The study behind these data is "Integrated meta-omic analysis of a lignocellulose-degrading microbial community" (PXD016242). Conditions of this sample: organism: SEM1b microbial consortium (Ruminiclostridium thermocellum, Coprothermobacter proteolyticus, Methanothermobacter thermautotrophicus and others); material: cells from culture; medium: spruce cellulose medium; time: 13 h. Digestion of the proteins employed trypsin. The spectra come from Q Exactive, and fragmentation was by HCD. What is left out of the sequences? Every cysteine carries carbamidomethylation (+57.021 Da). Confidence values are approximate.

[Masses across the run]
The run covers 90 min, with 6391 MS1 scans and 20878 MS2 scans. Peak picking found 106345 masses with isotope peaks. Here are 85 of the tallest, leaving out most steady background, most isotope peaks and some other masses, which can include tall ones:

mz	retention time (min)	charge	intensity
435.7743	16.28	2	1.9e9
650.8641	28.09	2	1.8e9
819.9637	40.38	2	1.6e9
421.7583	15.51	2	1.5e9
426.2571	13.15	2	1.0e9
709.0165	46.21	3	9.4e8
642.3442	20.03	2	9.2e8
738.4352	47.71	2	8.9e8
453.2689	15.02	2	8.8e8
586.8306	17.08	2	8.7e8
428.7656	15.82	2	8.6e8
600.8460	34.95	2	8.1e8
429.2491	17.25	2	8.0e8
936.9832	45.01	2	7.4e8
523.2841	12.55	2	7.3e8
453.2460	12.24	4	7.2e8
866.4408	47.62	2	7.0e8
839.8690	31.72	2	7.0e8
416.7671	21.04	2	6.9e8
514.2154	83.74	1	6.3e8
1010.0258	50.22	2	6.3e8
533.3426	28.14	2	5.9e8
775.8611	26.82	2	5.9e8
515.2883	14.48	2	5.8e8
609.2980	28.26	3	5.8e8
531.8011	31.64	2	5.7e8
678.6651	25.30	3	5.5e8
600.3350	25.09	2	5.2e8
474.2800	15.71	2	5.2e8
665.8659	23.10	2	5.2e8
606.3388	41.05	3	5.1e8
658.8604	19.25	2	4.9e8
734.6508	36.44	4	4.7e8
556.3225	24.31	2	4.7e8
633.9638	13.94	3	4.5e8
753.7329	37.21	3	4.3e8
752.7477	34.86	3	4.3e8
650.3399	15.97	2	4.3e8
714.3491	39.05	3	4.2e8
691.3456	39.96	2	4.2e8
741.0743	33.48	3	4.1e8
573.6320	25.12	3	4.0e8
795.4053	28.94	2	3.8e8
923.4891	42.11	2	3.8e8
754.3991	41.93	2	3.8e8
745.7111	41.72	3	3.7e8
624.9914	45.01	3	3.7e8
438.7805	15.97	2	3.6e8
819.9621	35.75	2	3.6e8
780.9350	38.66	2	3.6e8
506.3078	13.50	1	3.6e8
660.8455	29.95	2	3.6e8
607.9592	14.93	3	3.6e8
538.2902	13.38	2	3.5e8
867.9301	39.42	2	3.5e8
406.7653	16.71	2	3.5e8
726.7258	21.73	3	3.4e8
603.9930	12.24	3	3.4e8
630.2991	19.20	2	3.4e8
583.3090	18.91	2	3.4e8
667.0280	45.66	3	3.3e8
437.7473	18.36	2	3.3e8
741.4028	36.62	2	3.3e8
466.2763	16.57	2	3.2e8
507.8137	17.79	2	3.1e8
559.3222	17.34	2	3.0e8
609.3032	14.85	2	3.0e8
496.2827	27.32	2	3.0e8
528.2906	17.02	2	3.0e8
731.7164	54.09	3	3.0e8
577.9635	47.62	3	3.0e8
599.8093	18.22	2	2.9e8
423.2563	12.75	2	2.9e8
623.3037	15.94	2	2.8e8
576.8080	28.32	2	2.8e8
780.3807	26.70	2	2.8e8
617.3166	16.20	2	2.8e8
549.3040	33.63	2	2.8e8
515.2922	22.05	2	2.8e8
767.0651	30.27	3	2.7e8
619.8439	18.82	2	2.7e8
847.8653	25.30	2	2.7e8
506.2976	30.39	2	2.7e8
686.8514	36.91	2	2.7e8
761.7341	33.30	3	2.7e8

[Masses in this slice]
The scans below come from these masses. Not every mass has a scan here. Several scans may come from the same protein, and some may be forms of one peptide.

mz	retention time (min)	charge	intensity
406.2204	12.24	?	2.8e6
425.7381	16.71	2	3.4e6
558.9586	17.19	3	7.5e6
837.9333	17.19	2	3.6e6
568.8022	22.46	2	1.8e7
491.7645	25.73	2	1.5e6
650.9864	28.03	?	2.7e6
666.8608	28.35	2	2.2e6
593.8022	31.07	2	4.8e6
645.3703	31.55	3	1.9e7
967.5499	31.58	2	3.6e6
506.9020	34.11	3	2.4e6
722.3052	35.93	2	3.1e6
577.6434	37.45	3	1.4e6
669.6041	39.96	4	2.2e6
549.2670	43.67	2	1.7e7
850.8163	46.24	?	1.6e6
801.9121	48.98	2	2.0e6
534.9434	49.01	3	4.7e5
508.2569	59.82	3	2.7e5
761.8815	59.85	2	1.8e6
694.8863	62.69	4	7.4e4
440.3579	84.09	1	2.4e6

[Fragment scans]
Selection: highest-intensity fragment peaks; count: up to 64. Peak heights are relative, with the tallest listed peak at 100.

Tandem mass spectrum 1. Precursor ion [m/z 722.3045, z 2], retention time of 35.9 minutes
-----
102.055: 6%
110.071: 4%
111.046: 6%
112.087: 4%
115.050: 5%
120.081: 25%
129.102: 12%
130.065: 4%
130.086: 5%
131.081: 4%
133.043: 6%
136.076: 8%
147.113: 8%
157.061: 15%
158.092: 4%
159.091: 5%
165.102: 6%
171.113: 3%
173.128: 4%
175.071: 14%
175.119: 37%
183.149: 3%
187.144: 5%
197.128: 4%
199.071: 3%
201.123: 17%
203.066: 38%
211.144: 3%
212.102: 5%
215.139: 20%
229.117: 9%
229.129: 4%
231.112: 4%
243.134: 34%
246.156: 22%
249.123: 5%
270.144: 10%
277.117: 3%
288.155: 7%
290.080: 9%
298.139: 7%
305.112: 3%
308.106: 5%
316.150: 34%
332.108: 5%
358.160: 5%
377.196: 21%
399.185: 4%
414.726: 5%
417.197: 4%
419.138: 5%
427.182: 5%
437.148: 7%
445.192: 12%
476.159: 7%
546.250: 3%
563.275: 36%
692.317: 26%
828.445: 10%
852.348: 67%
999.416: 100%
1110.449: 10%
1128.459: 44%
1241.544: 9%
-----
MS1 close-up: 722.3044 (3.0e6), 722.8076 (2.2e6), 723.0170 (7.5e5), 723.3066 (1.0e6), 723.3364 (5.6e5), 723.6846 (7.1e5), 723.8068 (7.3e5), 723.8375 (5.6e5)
Peak identities: 175.119 = y1 +R, 246.156 = y2 +A, 377.196 = y3 +M, 563.275 = y4 +W, 692.317 = y5 +E, 852.348 = y6 +C, 999.416 = y7 +F, 1128.459 = y8 +E, 1241.544 = y9 +L, 203.066 = b2 +SD, 316.150 = b3 +L, 445.192 = b4 +E, 158.092 = y1-NH3, 229.129 = y2-NH3, 546.250 = y4-NH3, 1110.449 = y8-H2O, 298.139 = b3-H2O, 427.182 = b4-H2O, 175.071 = a2, 288.155 = a3, 417.197 = a4, 201.123 = int. DL-CO, 215.139 = int. LE-CO, 229.117 = int. DL, 243.134 = int. LE, 249.123 = int. EF-CO, 277.117 = int. EF, 290.080 = int. CE, 308.106 = int. FC, 358.160 = int. DLE, 419.138 = int. EFC-H2O, 437.148 = int. EFC, 476.159 = int. CEW, 102.055 = imm. E, 112.087 = imm. R-NH3, 120.081 = imm. F, 133.043 = imm. C(cam), 159.091 = imm. W
Proposed peptide: SDLEFCEWMAR
Match probability: 0.99
From: Aminotransferase (Cthe_2793, A3DJ63, Acetivibrio thermocellus)

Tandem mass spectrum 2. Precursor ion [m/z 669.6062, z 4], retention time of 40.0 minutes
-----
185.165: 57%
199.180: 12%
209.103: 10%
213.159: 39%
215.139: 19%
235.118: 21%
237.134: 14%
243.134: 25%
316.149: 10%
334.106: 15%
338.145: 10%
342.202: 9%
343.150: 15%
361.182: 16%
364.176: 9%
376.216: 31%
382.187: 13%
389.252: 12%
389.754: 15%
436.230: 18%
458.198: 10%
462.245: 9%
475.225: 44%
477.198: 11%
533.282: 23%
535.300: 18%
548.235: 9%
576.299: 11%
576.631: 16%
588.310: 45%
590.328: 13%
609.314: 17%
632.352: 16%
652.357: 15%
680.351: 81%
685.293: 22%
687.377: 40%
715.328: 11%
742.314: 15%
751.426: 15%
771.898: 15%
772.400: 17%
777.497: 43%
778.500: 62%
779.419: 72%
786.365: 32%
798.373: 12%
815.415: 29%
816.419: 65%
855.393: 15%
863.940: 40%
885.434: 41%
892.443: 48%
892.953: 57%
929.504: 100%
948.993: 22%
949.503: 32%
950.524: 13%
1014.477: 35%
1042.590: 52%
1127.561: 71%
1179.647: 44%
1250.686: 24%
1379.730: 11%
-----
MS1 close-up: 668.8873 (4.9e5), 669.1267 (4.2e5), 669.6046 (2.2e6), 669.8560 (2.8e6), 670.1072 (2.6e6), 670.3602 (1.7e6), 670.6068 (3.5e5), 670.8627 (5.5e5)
Peak identities: none
Proposed peptide: no reliable match

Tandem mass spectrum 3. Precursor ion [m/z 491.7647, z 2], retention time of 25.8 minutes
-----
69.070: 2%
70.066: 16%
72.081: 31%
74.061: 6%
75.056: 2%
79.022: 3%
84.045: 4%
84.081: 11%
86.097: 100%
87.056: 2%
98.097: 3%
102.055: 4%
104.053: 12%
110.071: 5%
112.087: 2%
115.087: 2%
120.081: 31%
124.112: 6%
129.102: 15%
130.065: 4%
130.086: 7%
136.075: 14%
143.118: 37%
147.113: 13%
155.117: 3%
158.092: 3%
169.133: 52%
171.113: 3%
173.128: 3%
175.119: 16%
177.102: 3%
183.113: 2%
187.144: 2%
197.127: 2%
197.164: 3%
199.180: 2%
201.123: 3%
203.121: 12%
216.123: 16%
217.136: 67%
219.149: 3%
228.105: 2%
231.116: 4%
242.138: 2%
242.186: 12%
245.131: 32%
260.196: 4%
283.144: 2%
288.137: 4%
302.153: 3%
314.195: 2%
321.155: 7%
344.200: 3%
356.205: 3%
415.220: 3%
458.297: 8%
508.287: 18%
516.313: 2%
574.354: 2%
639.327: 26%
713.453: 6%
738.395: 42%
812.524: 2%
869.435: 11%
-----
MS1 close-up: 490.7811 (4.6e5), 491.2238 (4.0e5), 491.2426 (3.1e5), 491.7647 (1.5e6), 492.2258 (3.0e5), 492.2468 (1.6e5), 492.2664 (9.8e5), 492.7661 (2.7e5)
Peak identities: 175.119 = y1 +R, 508.287 = y4 +GLY, 639.327 = y5 +M, 738.395 = y6 +V, 869.435 = y7 +M, 245.131 = b2 +IM, 344.200 = b3 +V, 158.092 = y1-NH3, 321.155 = y2-NH3, 217.136 = a2, 143.118 = int. GL-CO, 171.113 = int. GL, 203.121 = int. MV-CO, 231.116 = int. MV, 288.137 = int. VMG, 302.153 = int. MGL, 72.081 = imm. V, 86.097 = imm. L/I, 104.053 = imm. M, 112.087 = imm. R-NH3, 136.075 = imm. Y
Proposed peptide: IMVMGLYR
Match probability: 0.99
From: Conserved protein (MTH_1088, O27160, Methanothermobacter thermautotrophicus)

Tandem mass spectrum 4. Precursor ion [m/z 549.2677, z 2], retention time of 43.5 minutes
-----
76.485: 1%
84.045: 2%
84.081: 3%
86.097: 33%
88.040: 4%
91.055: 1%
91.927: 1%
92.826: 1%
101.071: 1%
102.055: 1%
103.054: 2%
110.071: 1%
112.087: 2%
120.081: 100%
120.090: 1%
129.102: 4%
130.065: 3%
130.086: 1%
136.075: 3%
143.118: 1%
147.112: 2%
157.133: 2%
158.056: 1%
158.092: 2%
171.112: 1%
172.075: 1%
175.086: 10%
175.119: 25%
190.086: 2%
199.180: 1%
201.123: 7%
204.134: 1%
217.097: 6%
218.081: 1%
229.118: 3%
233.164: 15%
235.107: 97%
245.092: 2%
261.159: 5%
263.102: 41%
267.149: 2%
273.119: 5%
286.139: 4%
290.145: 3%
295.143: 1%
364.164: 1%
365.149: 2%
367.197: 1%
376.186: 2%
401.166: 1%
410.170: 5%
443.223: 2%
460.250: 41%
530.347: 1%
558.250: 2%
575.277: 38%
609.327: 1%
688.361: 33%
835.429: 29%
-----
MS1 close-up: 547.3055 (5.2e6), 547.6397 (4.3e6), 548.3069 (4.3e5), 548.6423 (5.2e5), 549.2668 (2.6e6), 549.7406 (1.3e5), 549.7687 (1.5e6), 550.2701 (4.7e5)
Peak identities: 175.119 = y1 +R, 290.145 = y2 +D, 460.250 = y4 +GL, 575.277 = y5 +D, 688.361 = y6 +L, 835.429 = y7 +F, 263.102 = b2 +DF, 410.170 = b3 +F, 158.092 = y1-NH3, 273.119 = y2-NH3, 443.223 = y4-NH3, 558.250 = y5-NH3, 245.092 = b2-H2O, 88.040 = a1, 235.107 = a2, 143.118 = int. GL-CO, 171.112 = int. GL, 201.123 = int. LD-CO, 229.118 = int. LD, 233.164 = int. FL-CO, 261.159 = int. FL, 267.149 = int. FF-CO, 286.139 = int. LDG, 295.143 = int. FF, 376.186 = int. FLD, 401.166 = int. DGLD, 86.097 = imm. L/I, 112.087 = imm. R-NH3, 120.081 = imm. F
Proposed peptide: DFFLDGLDR
Match probability: 0.99
From: Aminotransferase (Cthe_2793, A3DJ63, Acetivibrio thermocellus)

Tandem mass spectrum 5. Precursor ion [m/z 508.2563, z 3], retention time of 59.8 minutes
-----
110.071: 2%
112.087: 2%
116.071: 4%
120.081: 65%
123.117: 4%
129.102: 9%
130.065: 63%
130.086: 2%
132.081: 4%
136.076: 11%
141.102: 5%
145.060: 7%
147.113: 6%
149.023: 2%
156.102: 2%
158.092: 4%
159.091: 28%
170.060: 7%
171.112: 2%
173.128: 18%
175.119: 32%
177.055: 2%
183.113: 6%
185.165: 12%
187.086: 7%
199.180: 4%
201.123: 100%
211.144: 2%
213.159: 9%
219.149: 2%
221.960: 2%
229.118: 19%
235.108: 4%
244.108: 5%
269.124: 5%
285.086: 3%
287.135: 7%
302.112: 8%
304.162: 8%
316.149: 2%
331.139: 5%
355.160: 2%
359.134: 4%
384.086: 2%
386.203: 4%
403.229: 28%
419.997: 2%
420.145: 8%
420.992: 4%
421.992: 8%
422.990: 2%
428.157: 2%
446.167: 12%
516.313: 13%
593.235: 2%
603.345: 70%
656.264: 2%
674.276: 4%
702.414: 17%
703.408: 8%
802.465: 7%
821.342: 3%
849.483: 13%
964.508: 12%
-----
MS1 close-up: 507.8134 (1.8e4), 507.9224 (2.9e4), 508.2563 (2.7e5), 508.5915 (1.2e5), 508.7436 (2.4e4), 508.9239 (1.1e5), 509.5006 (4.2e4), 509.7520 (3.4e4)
Peak identities: 175.119 = y1 +R, 304.162 = y2 +E, 403.229 = y3 +V, 516.313 = y4 +L, 603.345 = y5 +S, 702.414 = y6 +V, 849.483 = y7 +F, 964.508 = y8 +D, 229.118 = b2 +DL, 316.149 = b3 +S, 674.276 = b6 +GWD, 821.342 = b7 +F, 158.092 = y1-NH3, 287.135 = y2-NH3, 386.203 = y3-NH3, 355.160 = b4-H2O, 656.264 = b6-H2O, 201.123 = a2, 145.060 = int. SG, 185.165 = int. LV-CO, 213.159 = int. LV, 244.108 = int. GW, 302.112 = int. WD, 331.139 = int. SGW, 359.134 = int. GWD, 446.167 = int. SGWD, 112.087 = imm. R-NH3, 120.081 = imm. F, 159.091 = imm. W
Proposed peptide: DLSGWDFVSLVER
Match probability: 0.99
From: tRNA-2-methylthio-N(6)-dimethylallyladenosine synthase (miaB, B5Y8R7, Coprothermobacter proteolyticus)

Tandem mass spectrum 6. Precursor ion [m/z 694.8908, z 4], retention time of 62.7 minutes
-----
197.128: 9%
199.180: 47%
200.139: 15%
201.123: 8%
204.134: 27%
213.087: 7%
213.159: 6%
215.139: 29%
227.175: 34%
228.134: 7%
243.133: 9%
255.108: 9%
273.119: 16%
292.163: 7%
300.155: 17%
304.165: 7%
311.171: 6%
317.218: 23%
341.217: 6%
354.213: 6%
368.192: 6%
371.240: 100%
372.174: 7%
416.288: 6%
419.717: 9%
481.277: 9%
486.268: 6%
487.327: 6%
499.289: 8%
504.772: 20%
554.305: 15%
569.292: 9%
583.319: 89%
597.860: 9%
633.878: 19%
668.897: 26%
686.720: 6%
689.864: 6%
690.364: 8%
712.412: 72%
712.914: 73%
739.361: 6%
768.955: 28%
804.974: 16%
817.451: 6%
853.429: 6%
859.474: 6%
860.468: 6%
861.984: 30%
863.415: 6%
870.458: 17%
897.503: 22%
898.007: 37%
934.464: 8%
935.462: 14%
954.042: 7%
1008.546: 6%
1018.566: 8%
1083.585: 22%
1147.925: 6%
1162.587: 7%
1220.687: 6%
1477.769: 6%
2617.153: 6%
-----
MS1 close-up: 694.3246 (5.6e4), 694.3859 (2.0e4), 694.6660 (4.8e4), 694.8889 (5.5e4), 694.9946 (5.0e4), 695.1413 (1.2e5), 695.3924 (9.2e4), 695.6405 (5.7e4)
Peak identities: 204.134 = y2 +GK, 317.218 = y3 +I, 416.288 = y4 +V, 487.327 = y5 +A, 597.860 = y11++, 668.897 = y13++ +AA, 712.412 = y14++ +S, 768.955 = y15++ +I, 861.984 = y17++ +DA, 897.503 = y18++ +A, 954.042 = y19++ +I, 1018.566 = y20++ +E, 227.175 = b2 +LL, 499.289 = b5 +GNT, 870.458 = b8 +IEE, 481.277 = b5-H2O, 853.429 = b8-NH3, 199.180 = a2, 255.108 = int. GNT-H2O, 273.119 = int. GNT, 300.155 = int. IAD, 341.217 = int. AVAV, 372.174 = int. IEE, 712.914 = y14++ iso1, 898.007 = y18++ iso1
Proposed peptide: LLGNTIEEIADAISAAFRPHAVAVIGK
Match probability: 0.99
From: Dihydrofolate synthase/folylpolyglutamate synthase (COPRO5265_0578, B5Y836, Coprothermobacter proteolyticus)

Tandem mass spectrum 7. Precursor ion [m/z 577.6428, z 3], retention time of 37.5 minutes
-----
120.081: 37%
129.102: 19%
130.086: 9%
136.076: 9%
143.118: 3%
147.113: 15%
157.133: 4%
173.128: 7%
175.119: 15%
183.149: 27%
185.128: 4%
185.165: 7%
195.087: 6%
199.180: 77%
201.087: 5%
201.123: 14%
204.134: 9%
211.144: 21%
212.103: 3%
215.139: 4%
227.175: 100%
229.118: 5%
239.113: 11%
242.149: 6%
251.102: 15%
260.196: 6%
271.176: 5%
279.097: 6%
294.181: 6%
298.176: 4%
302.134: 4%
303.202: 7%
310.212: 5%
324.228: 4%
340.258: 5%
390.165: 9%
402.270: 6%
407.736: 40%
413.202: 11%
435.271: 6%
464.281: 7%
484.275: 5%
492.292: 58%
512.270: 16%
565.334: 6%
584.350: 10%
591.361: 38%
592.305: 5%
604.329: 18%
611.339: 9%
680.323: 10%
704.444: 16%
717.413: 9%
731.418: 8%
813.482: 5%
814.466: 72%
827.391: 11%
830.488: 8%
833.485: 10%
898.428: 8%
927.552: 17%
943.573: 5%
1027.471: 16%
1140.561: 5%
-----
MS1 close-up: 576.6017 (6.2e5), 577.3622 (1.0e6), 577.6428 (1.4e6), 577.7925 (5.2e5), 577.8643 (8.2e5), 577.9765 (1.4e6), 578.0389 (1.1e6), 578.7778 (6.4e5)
Peak identities: 175.119 = y1 +R, 435.271 = y3 +FI, 492.292 = y4 +G, 591.361 = y5 +V, 704.444 = y6 +L, 833.485 = y7 +E, 680.323 = b6, 827.391 = b7 +F, 898.428 = b8 +A, 1027.471 = b9 +E, 1140.561 = b10 +L, 271.176 = y2-NH3, 120.081 = imm. F, 136.076 = imm. Y
Proposed peptide: KYTTGEFAELVGFIR
Match probability: 0.99
From: tRNA-2-methylthio-N(6)-dimethylallyladenosine synthase (miaB, B5Y8R7, Coprothermobacter proteolyticus)

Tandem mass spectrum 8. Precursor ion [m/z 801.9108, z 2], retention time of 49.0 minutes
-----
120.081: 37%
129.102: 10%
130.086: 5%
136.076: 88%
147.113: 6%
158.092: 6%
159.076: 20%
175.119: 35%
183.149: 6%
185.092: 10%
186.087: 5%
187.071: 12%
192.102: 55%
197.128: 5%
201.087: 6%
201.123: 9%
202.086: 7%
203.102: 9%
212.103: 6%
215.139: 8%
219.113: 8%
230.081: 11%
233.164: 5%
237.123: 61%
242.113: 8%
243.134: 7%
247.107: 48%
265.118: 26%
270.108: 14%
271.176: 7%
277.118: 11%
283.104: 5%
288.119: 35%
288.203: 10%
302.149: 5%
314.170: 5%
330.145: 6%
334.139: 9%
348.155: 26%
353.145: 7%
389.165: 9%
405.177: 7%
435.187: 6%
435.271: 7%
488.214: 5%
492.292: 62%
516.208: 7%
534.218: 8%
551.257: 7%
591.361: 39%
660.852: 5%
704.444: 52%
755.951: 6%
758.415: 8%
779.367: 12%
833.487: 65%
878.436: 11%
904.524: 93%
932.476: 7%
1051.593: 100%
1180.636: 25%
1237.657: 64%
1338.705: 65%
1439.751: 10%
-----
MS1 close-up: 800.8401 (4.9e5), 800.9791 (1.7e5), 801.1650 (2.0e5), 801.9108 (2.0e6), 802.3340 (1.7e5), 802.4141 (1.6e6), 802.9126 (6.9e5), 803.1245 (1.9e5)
Relative to scan 7, this peptide measures about 128.10 Da lighter. Shared peaks include scan 7's y1, y3, y4, y5, y6 and y7.
Peak identities: 175.119 = y1 +R, 288.203 = y2 +I, 435.271 = y3 +F, 492.292 = y4 +G, 591.361 = y5 +V, 704.444 = y6 +L, 833.487 = y7 +E, 904.524 = y8 +A, 1051.593 = y9 +F, 1180.636 = y10 +E, 1237.657 = y11 +G, 1338.705 = y12 +T, 1439.751 = y13 +T, 265.118 = b2 +YT, 158.092 = y1-NH3, 271.176 = y2-NH3, 660.852 = y12-H2O++, 247.107 = b2-H2O, 348.155 = b3-H2O, 405.177 = b4-H2O, 534.218 = b5-H2O, 237.123 = a2, 159.076 = int. TG, 185.092 = int. TT-H2O, 187.071 = int. GE, 201.087 = int. AE, 203.102 = int. TT, 215.139 = int. EL-CO, 219.113 = int. FA, 243.134 = int. EL, 270.108 = int. TGE-H2O, 277.118 = int. EF, 288.119 = int. TGE, 314.170 = int. AEL, 334.139 = int. GEF, 389.165 = int. TTGE, 435.187 = int. TGEF, 120.081 = imm. F, 136.076 = imm. Y
Proposed peptide: YTTGEFAELVGFIR
Match probability: 0.99
From: tRNA-2-methylthio-N(6)-dimethylallyladenosine synthase (miaB, B5Y8R7, Coprothermobacter proteolyticus)

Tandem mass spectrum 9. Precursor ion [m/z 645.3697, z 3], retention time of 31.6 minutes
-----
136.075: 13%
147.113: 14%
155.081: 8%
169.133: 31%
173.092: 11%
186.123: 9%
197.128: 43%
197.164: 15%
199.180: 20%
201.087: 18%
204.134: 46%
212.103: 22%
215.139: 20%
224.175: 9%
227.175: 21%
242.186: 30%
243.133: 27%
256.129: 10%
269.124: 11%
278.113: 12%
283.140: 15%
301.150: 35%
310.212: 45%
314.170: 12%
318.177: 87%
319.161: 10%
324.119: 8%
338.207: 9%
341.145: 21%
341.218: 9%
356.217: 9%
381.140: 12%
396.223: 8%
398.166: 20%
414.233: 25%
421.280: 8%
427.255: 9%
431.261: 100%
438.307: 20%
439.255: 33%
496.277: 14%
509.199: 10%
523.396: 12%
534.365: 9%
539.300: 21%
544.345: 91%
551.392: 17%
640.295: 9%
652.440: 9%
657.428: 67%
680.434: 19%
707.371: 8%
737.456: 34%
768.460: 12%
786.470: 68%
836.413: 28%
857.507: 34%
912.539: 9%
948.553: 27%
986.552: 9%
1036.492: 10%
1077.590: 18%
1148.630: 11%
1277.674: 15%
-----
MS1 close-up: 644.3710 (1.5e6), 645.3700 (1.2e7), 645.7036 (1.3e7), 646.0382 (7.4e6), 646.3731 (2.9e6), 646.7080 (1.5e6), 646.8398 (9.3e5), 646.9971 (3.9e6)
Peak identities: 147.113 = y1 +K, 204.134 = y2 +G, 544.345 = y6, 657.428 = y7 +L, 786.470 = y8 +E, 857.507 = y9 +A, 986.552 = y10 +E, 948.553 = b9, 1077.590 = b10 +E, 539.300 = b10++, 1148.630 = b11 +A, 1277.674 = b12 +E, 186.123 = y2-H2O, 768.460 = y8-H2O, 314.170 = int. AEL, 341.218 = int. GVIA
Proposed peptide: IAHVLDISVEAELGVIAGK
Match probability: 0.90
From: Fructose-bisphosphate aldolase, class II (SAMN05660923_00788, A0A1H2TRE1, Tepidimicrobium xylanilyticum)

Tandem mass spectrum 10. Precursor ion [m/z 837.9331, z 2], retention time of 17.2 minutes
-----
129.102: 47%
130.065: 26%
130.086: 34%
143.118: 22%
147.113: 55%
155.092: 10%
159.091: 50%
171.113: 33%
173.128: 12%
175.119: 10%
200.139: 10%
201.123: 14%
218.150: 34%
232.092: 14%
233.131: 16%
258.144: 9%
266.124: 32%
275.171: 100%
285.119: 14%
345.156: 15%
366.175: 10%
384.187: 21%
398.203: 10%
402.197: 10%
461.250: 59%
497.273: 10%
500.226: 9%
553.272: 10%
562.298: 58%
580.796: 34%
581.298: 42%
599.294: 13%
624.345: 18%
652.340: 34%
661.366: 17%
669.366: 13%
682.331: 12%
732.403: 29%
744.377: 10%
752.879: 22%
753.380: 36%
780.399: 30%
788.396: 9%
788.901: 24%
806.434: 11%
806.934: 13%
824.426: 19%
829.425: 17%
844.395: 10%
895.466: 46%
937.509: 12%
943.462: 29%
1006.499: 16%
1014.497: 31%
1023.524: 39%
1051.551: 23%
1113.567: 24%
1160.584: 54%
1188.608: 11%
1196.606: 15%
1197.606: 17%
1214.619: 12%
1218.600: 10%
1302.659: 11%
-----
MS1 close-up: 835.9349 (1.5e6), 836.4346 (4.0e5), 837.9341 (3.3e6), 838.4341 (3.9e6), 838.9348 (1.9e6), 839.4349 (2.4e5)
Peak identities: 147.113 = y1 +K, 218.150 = y2 +A, 275.171 = y3 +G, 461.250 = y4 +W, 562.298 = y5 +T, 661.366 = y6 +V, 732.403 = y7 +A, 895.466 = y8 +Y, 1023.524 = y9 +Q, 1160.584 = y10 +H, 580.796 = y10++, 752.879 = y14++, 788.396 = y15++ +A, 171.113 = b2 +VA, 258.144 = b3 +S, 402.197 = b5 +GS, 652.340 = b7 +IH, 780.399 = b8 +Q, 943.462 = b9 +Y, 1014.497 = b10 +A, 1113.567 = b11 +V, 1214.619 = b12 +T, 129.102 = y1-H2O, 130.086 = y1-NH3, 200.139 = y2-H2O, 201.123 = y2-NH3, 1006.499 = y9-NH3, 384.187 = b5-H2O, 497.273 = b6-H2O, 1196.606 = b12-H2O, 599.294 = b12-NH3++, 143.118 = a2, 624.345 = a7, 829.425 = parent-NH3++, 232.092 = int. SGS, 266.124 = int. HQ, 345.156 = int. TWG, 500.226 = int. HQYA, 159.091 = imm. W, 581.298 = y10++ iso1, 753.380 = y14++ iso1, 1197.606 = b12-H2O iso1
Proposed peptide: VASGSIHQYAVTWGAK
Match probability: 0.99
From: Aminotransferase (Cthe_2793, A3DJ63, Acetivibrio thermocellus)
Probably mixed in: M(+15.99)IINHNISALNTYR (2+), giving 175.119 = y1, 553.272 = y4, 824.426 = y7, 937.509 = y8, 1051.551 = y9, 1188.608 = y10, 1302.659 = y11

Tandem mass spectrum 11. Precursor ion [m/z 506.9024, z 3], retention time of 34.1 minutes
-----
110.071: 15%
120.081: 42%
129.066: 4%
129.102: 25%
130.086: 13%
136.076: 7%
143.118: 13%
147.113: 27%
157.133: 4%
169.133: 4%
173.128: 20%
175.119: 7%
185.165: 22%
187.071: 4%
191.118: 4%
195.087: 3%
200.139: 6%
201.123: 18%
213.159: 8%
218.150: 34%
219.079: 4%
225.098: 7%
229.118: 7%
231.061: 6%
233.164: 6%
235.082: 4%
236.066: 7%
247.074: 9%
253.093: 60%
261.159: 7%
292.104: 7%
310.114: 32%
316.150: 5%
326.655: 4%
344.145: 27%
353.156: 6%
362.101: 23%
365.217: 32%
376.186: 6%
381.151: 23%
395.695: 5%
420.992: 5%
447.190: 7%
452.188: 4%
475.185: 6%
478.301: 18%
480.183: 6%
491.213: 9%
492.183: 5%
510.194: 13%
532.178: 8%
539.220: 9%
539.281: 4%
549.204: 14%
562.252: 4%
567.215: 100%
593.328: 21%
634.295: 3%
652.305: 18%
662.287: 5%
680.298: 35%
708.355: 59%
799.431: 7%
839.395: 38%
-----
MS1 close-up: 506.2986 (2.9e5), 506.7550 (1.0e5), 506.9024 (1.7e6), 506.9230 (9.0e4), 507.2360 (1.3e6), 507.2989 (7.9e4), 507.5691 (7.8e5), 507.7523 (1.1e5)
Peak identities: none
Proposed peptide: no confident match

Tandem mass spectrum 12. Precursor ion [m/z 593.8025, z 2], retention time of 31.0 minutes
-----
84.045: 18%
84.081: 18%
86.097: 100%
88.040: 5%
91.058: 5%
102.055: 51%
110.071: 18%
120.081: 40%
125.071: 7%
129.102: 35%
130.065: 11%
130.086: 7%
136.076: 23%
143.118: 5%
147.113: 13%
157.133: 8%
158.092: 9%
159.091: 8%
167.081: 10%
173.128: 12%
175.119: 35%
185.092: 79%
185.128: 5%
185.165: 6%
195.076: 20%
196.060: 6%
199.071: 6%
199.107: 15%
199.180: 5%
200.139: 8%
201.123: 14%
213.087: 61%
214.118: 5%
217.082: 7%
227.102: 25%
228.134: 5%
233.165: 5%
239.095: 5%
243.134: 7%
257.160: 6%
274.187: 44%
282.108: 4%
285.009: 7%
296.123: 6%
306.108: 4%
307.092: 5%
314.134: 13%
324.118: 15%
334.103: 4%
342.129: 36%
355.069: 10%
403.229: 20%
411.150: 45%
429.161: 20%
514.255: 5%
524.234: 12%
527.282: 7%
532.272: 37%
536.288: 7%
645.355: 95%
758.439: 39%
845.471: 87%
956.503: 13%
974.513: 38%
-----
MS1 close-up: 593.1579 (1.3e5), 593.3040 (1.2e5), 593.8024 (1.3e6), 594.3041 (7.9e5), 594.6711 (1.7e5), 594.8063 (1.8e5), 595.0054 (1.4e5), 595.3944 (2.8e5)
Peak identities: 175.119 = y1 +R, 274.187 = y2 +V, 403.229 = y3 +E, 532.272 = y4 +E, 645.355 = y5 +L, 758.439 = y6 +I, 845.471 = y7 +S, 974.513 = y8 +E, 536.288 = y9++ +P, 213.087 = b2 +DP, 342.129 = b3 +E, 429.161 = b4 +S, 158.092 = y1-NH3, 257.160 = y2-NH3, 956.503 = y8-H2O, 527.282 = y9-H2O++, 195.076 = b2-H2O, 324.118 = b3-H2O, 411.150 = b4-H2O, 524.234 = b5-H2O, 88.040 = a1, 185.092 = a2, 314.134 = a3, 173.128 = int. SI-CO, 199.071 = int. ES-H2O, 199.107 = int. PE-CO, 201.123 = int. SI, 217.082 = int. ES, 227.102 = int. PE, 243.134 = int. LE, 84.045 = imm. E-H2O, 86.097 = imm. L/I, 102.055 = imm. E
Proposed peptide: DPESILEEVR
Match probability: 0.99
From: tRNA-2-methylthio-N(6)-dimethylallyladenosine synthase (miaB, B5Y8R7, Coprothermobacter proteolyticus)

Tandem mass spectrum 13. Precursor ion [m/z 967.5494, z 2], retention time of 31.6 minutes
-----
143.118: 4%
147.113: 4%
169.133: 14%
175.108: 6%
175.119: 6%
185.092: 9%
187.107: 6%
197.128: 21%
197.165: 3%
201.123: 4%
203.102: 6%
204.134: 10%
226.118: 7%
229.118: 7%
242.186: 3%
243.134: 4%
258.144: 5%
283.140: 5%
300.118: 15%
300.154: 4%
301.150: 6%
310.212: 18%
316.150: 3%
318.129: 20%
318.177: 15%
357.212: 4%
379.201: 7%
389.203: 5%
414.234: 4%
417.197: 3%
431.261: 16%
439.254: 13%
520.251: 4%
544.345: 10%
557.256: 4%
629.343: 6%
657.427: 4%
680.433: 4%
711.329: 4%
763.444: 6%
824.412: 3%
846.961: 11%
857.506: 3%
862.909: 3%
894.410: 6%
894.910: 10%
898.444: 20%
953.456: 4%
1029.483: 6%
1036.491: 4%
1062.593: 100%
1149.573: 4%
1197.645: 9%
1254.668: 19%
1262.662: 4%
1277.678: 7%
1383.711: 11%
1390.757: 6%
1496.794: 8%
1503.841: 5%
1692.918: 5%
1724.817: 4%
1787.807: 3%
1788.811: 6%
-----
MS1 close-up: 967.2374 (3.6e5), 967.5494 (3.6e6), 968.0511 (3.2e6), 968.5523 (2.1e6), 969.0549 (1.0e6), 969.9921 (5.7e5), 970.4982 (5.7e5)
Same neutral mass as scan 9, in a different charge state and at about the same time. Recurring here: that scan's b12, y1, y2, y6, y7 and y9.
Peak identities: 147.113 = y1 +K, 204.134 = y2 +G, 544.345 = y6, 657.427 = y7 +L, 857.506 = y9 +AE, 1277.678 = b12, 1390.757 = b13 +L, 187.107 = y2-NH3, 258.144 = y3-NH3
Proposed peptide: IAHVLDISVEAELGVIAGK
Match probability: 0.90
From: Fructose-bisphosphate aldolase, class II (SAMN05660923_00788, A0A1H2TRE1, Tepidimicrobium xylanilyticum)

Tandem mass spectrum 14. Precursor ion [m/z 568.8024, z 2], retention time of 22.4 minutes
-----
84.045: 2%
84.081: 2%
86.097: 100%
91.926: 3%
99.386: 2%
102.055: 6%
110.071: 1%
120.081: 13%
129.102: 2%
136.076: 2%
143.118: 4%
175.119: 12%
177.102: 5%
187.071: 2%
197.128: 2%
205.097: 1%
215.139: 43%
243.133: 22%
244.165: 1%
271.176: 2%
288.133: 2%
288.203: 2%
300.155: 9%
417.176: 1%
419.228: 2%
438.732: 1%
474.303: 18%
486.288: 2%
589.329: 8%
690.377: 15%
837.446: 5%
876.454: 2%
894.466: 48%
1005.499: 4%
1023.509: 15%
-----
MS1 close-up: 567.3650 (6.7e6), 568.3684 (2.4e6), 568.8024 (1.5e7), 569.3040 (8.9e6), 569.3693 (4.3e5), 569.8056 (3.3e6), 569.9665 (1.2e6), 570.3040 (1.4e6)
Peak identities: 175.119 = y1 +R, 288.203 = y2 +I, 474.303 = y4 +SV, 589.329 = y5 +D, 690.377 = y6 +T, 837.446 = y7 +F, 419.228 = y7++, 894.466 = y8 +G, 1023.509 = y9 +E, 243.133 = b2 +IE, 300.155 = b3 +G, 271.176 = y2-NH3, 876.454 = y8-H2O, 438.732 = y8-H2O++, 1005.499 = y9-H2O, 215.139 = a2, 177.102 = int. GF-CO, 187.071 = int. EG, 205.097 = int. GF, 84.045 = imm. E-H2O, 86.097 = imm. L/I, 102.055 = imm. E, 120.081 = imm. F
Proposed peptide: IEGFTDSVIR
Match probability: 0.99
From: Aminotransferase (Cthe_2793, A3DJ63, Acetivibrio thermocellus)

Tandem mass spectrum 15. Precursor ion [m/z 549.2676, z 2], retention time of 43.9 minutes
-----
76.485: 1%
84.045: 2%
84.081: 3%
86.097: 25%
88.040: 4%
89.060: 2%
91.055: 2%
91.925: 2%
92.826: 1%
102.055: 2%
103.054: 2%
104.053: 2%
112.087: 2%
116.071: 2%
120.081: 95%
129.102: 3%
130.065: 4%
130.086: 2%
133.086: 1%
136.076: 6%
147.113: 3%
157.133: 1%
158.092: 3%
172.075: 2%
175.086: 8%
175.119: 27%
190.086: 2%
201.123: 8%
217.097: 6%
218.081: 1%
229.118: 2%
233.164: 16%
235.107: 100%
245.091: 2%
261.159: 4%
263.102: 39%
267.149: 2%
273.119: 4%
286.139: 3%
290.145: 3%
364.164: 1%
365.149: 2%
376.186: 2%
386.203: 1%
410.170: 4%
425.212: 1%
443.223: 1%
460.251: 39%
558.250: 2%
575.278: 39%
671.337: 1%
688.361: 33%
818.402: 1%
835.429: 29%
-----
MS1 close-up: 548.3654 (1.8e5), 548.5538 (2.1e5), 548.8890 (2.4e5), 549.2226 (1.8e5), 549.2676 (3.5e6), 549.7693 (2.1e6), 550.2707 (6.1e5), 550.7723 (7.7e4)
Same precursor as scan 4 and at about the same time. The peaks in common include that scan's b2, b3, y1, y2, y4, y5, y6 and y7.
Peak identities: 175.119 = y1 +R, 290.145 = y2 +D, 460.251 = y4 +GL, 575.278 = y5 +D, 688.361 = y6 +L, 835.429 = y7 +F, 263.102 = b2 +DF, 410.170 = b3 +F, 158.092 = y1-NH3, 273.119 = y2-NH3, 386.203 = y3-NH3, 443.223 = y4-NH3, 558.250 = y5-NH3, 671.337 = y6-NH3, 818.402 = y7-NH3, 245.091 = b2-H2O, 88.040 = a1, 235.107 = a2, 201.123 = int. LD-CO, 229.118 = int. LD, 233.164 = int. FL-CO, 261.159 = int. FL, 286.139 = int. LDG, 376.186 = int. FLD, 86.097 = imm. L/I, 112.087 = imm. R-NH3, 120.081 = imm. F
Proposed peptide: DFFLDGLDR
Match probability: 0.99
From: Aminotransferase (Cthe_2793, A3DJ63, Acetivibrio thermocellus)

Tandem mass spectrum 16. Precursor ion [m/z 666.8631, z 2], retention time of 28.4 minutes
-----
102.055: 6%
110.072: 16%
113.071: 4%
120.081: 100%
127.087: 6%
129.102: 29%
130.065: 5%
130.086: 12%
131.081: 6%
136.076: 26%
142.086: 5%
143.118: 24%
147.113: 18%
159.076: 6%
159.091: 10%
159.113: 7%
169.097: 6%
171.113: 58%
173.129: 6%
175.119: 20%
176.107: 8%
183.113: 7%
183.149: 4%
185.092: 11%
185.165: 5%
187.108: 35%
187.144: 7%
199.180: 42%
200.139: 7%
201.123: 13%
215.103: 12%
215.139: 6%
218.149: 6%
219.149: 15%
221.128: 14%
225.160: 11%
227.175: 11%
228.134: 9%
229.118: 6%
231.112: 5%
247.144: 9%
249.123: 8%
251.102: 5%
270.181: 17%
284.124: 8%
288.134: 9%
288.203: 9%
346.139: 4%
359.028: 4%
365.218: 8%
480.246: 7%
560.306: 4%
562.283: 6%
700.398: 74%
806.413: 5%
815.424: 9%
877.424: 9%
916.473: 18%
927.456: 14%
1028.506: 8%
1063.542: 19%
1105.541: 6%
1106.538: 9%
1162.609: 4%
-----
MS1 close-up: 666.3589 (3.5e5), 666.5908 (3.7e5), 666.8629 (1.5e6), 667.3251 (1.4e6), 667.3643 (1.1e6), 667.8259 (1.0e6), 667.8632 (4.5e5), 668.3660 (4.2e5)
Peak identities: 175.119 = y1 +R, 288.203 = y2 +L, 700.398 = y6, 815.424 = y7 +D, 1063.542 = y9 +FT, 1162.609 = y10 +V, 171.113 = b2 +VA, 270.181 = b3 +V, 916.473 = b9, 143.118 = a2, 159.113 = int. SV-CO, 169.097 = int. SV-H2O, 185.092 = int. PS, 187.108 = int. SV, 201.123 = int. VE-CO, 219.149 = int. VF-CO, 221.128 = int. FT-CO, 229.118 = int. VE, 231.112 = int. FT-H2O, 247.144 = int. VF, 249.123 = int. FT, 102.055 = imm. E, 120.081 = imm. F
Proposed peptide: VAVFTDPSVELR
Match probability: 0.99
From: Conserved protein (MTH_1088, O27160, Methanothermobacter thermautotrophicus)

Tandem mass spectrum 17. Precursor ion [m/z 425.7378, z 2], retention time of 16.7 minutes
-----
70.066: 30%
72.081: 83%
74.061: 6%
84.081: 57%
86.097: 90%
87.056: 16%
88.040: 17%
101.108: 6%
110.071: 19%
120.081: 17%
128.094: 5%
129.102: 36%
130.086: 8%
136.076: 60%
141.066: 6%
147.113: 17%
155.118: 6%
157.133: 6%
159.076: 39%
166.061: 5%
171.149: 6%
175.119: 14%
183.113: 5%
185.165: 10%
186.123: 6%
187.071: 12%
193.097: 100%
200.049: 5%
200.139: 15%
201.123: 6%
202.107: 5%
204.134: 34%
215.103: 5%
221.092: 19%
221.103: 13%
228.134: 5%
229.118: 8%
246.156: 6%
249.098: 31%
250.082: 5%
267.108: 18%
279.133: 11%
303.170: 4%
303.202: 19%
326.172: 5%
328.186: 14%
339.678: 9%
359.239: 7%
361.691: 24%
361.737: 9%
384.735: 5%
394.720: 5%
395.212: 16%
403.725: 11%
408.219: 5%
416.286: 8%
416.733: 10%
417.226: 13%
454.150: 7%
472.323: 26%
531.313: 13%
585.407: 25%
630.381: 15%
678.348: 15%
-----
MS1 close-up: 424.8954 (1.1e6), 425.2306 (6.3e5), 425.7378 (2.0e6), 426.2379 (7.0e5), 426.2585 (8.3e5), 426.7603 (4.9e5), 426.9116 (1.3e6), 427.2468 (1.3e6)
Peak identities: 147.113 = y1 +K, 204.134 = y2 +G, 303.202 = y3 +V, 531.313 = y5 +VE, 630.381 = y6 +V, 221.092 = b2 +YG, 129.102 = y1-H2O, 130.086 = y1-NH3, 186.123 = y2-H2O, 193.097 = a2, 416.733 = parent-H2O++, 417.226 = parent-NH3++, 328.186 = int. VVE, 72.081 = imm. V, 84.081 = imm. K-NH3, 101.108 = imm. K, 136.076 = imm. Y
Proposed peptide: YGVVEVGK
Match probability: 0.80
Alternatives: something else 0.20
From: Protein GrpE (grpE, B5Y9H0, Coprothermobacter proteolyticus), if the peptide is right

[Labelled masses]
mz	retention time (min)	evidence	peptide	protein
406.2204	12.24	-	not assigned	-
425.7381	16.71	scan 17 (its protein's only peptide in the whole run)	YGVVEVGK (uncertain)	grpE, if the peptide is right (rests on one peptide)
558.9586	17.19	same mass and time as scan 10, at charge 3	VASGSIHQYAVTWGAK	Aminotransferase (A3DJ63)
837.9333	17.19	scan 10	VASGSIHQYAVTWGAK	Aminotransferase (A3DJ63)
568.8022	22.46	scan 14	IEGFTDSVIR	Aminotransferase (A3DJ63)
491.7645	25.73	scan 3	IMVMGLYR	Conserved protein (O27160)
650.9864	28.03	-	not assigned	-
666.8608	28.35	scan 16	VAVFTDPSVELR	Conserved protein (O27160)
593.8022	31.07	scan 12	DPESILEEVR	miaB
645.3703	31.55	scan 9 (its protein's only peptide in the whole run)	IAHVLDISVEAELGVIAGK	Fructose-bisphosphate aldolase, class II (A0A1H2TRE1) (rests on one peptide)
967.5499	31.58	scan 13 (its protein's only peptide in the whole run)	IAHVLDISVEAELGVIAGK	Fructose-bisphosphate aldolase, class II (A0A1H2TRE1) (rests on one peptide)
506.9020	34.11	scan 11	not assigned	-
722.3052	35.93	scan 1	SDLEFCEWMAR	Aminotransferase (A3DJ63)
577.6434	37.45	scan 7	KYTTGEFAELVGFIR	miaB
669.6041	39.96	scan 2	not assigned	-
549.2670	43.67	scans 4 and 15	DFFLDGLDR	Aminotransferase (A3DJ63)
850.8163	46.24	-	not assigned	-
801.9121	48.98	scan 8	YTTGEFAELVGFIR	miaB
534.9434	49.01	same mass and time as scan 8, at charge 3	YTTGEFAELVGFIR	miaB
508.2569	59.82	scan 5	DLSGWDFVSLVER	miaB
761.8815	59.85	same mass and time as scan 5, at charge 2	DLSGWDFVSLVER	miaB
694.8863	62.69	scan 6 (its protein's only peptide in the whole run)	LLGNTIEEIADAISAAFRPHAVAVIGK	Dihydrofolate synthase/folylpolyglutamate synthase (B5Y836) (rests on one peptide)
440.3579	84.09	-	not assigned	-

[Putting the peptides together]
- Scans 1, 4, 10, 14 and 15: 4 peptides of Aminotransferase (Cthe_2793, A3DJ63, Acetivibrio thermocellus). These scans cover residues 8-17, 51-66, 296-304 and 329-339 of its 390 residues.
- Scans 3 and 16: 2 peptides of Conserved protein (MTH_1088, O27160, Methanothermobacter thermautotrophicus). These scans cover residues 287-294 and 375-386 of its 391 residues.
- Scans 5, 7, 8 and 12: 4 peptides of tRNA-2-methylthio-N(6)-dimethylallyladenosine synthase (miaB, B5Y8R7, Coprothermobacter proteolyticus). These scans cover residues 164-173, 196-208 and 264-278 of its 426 residues.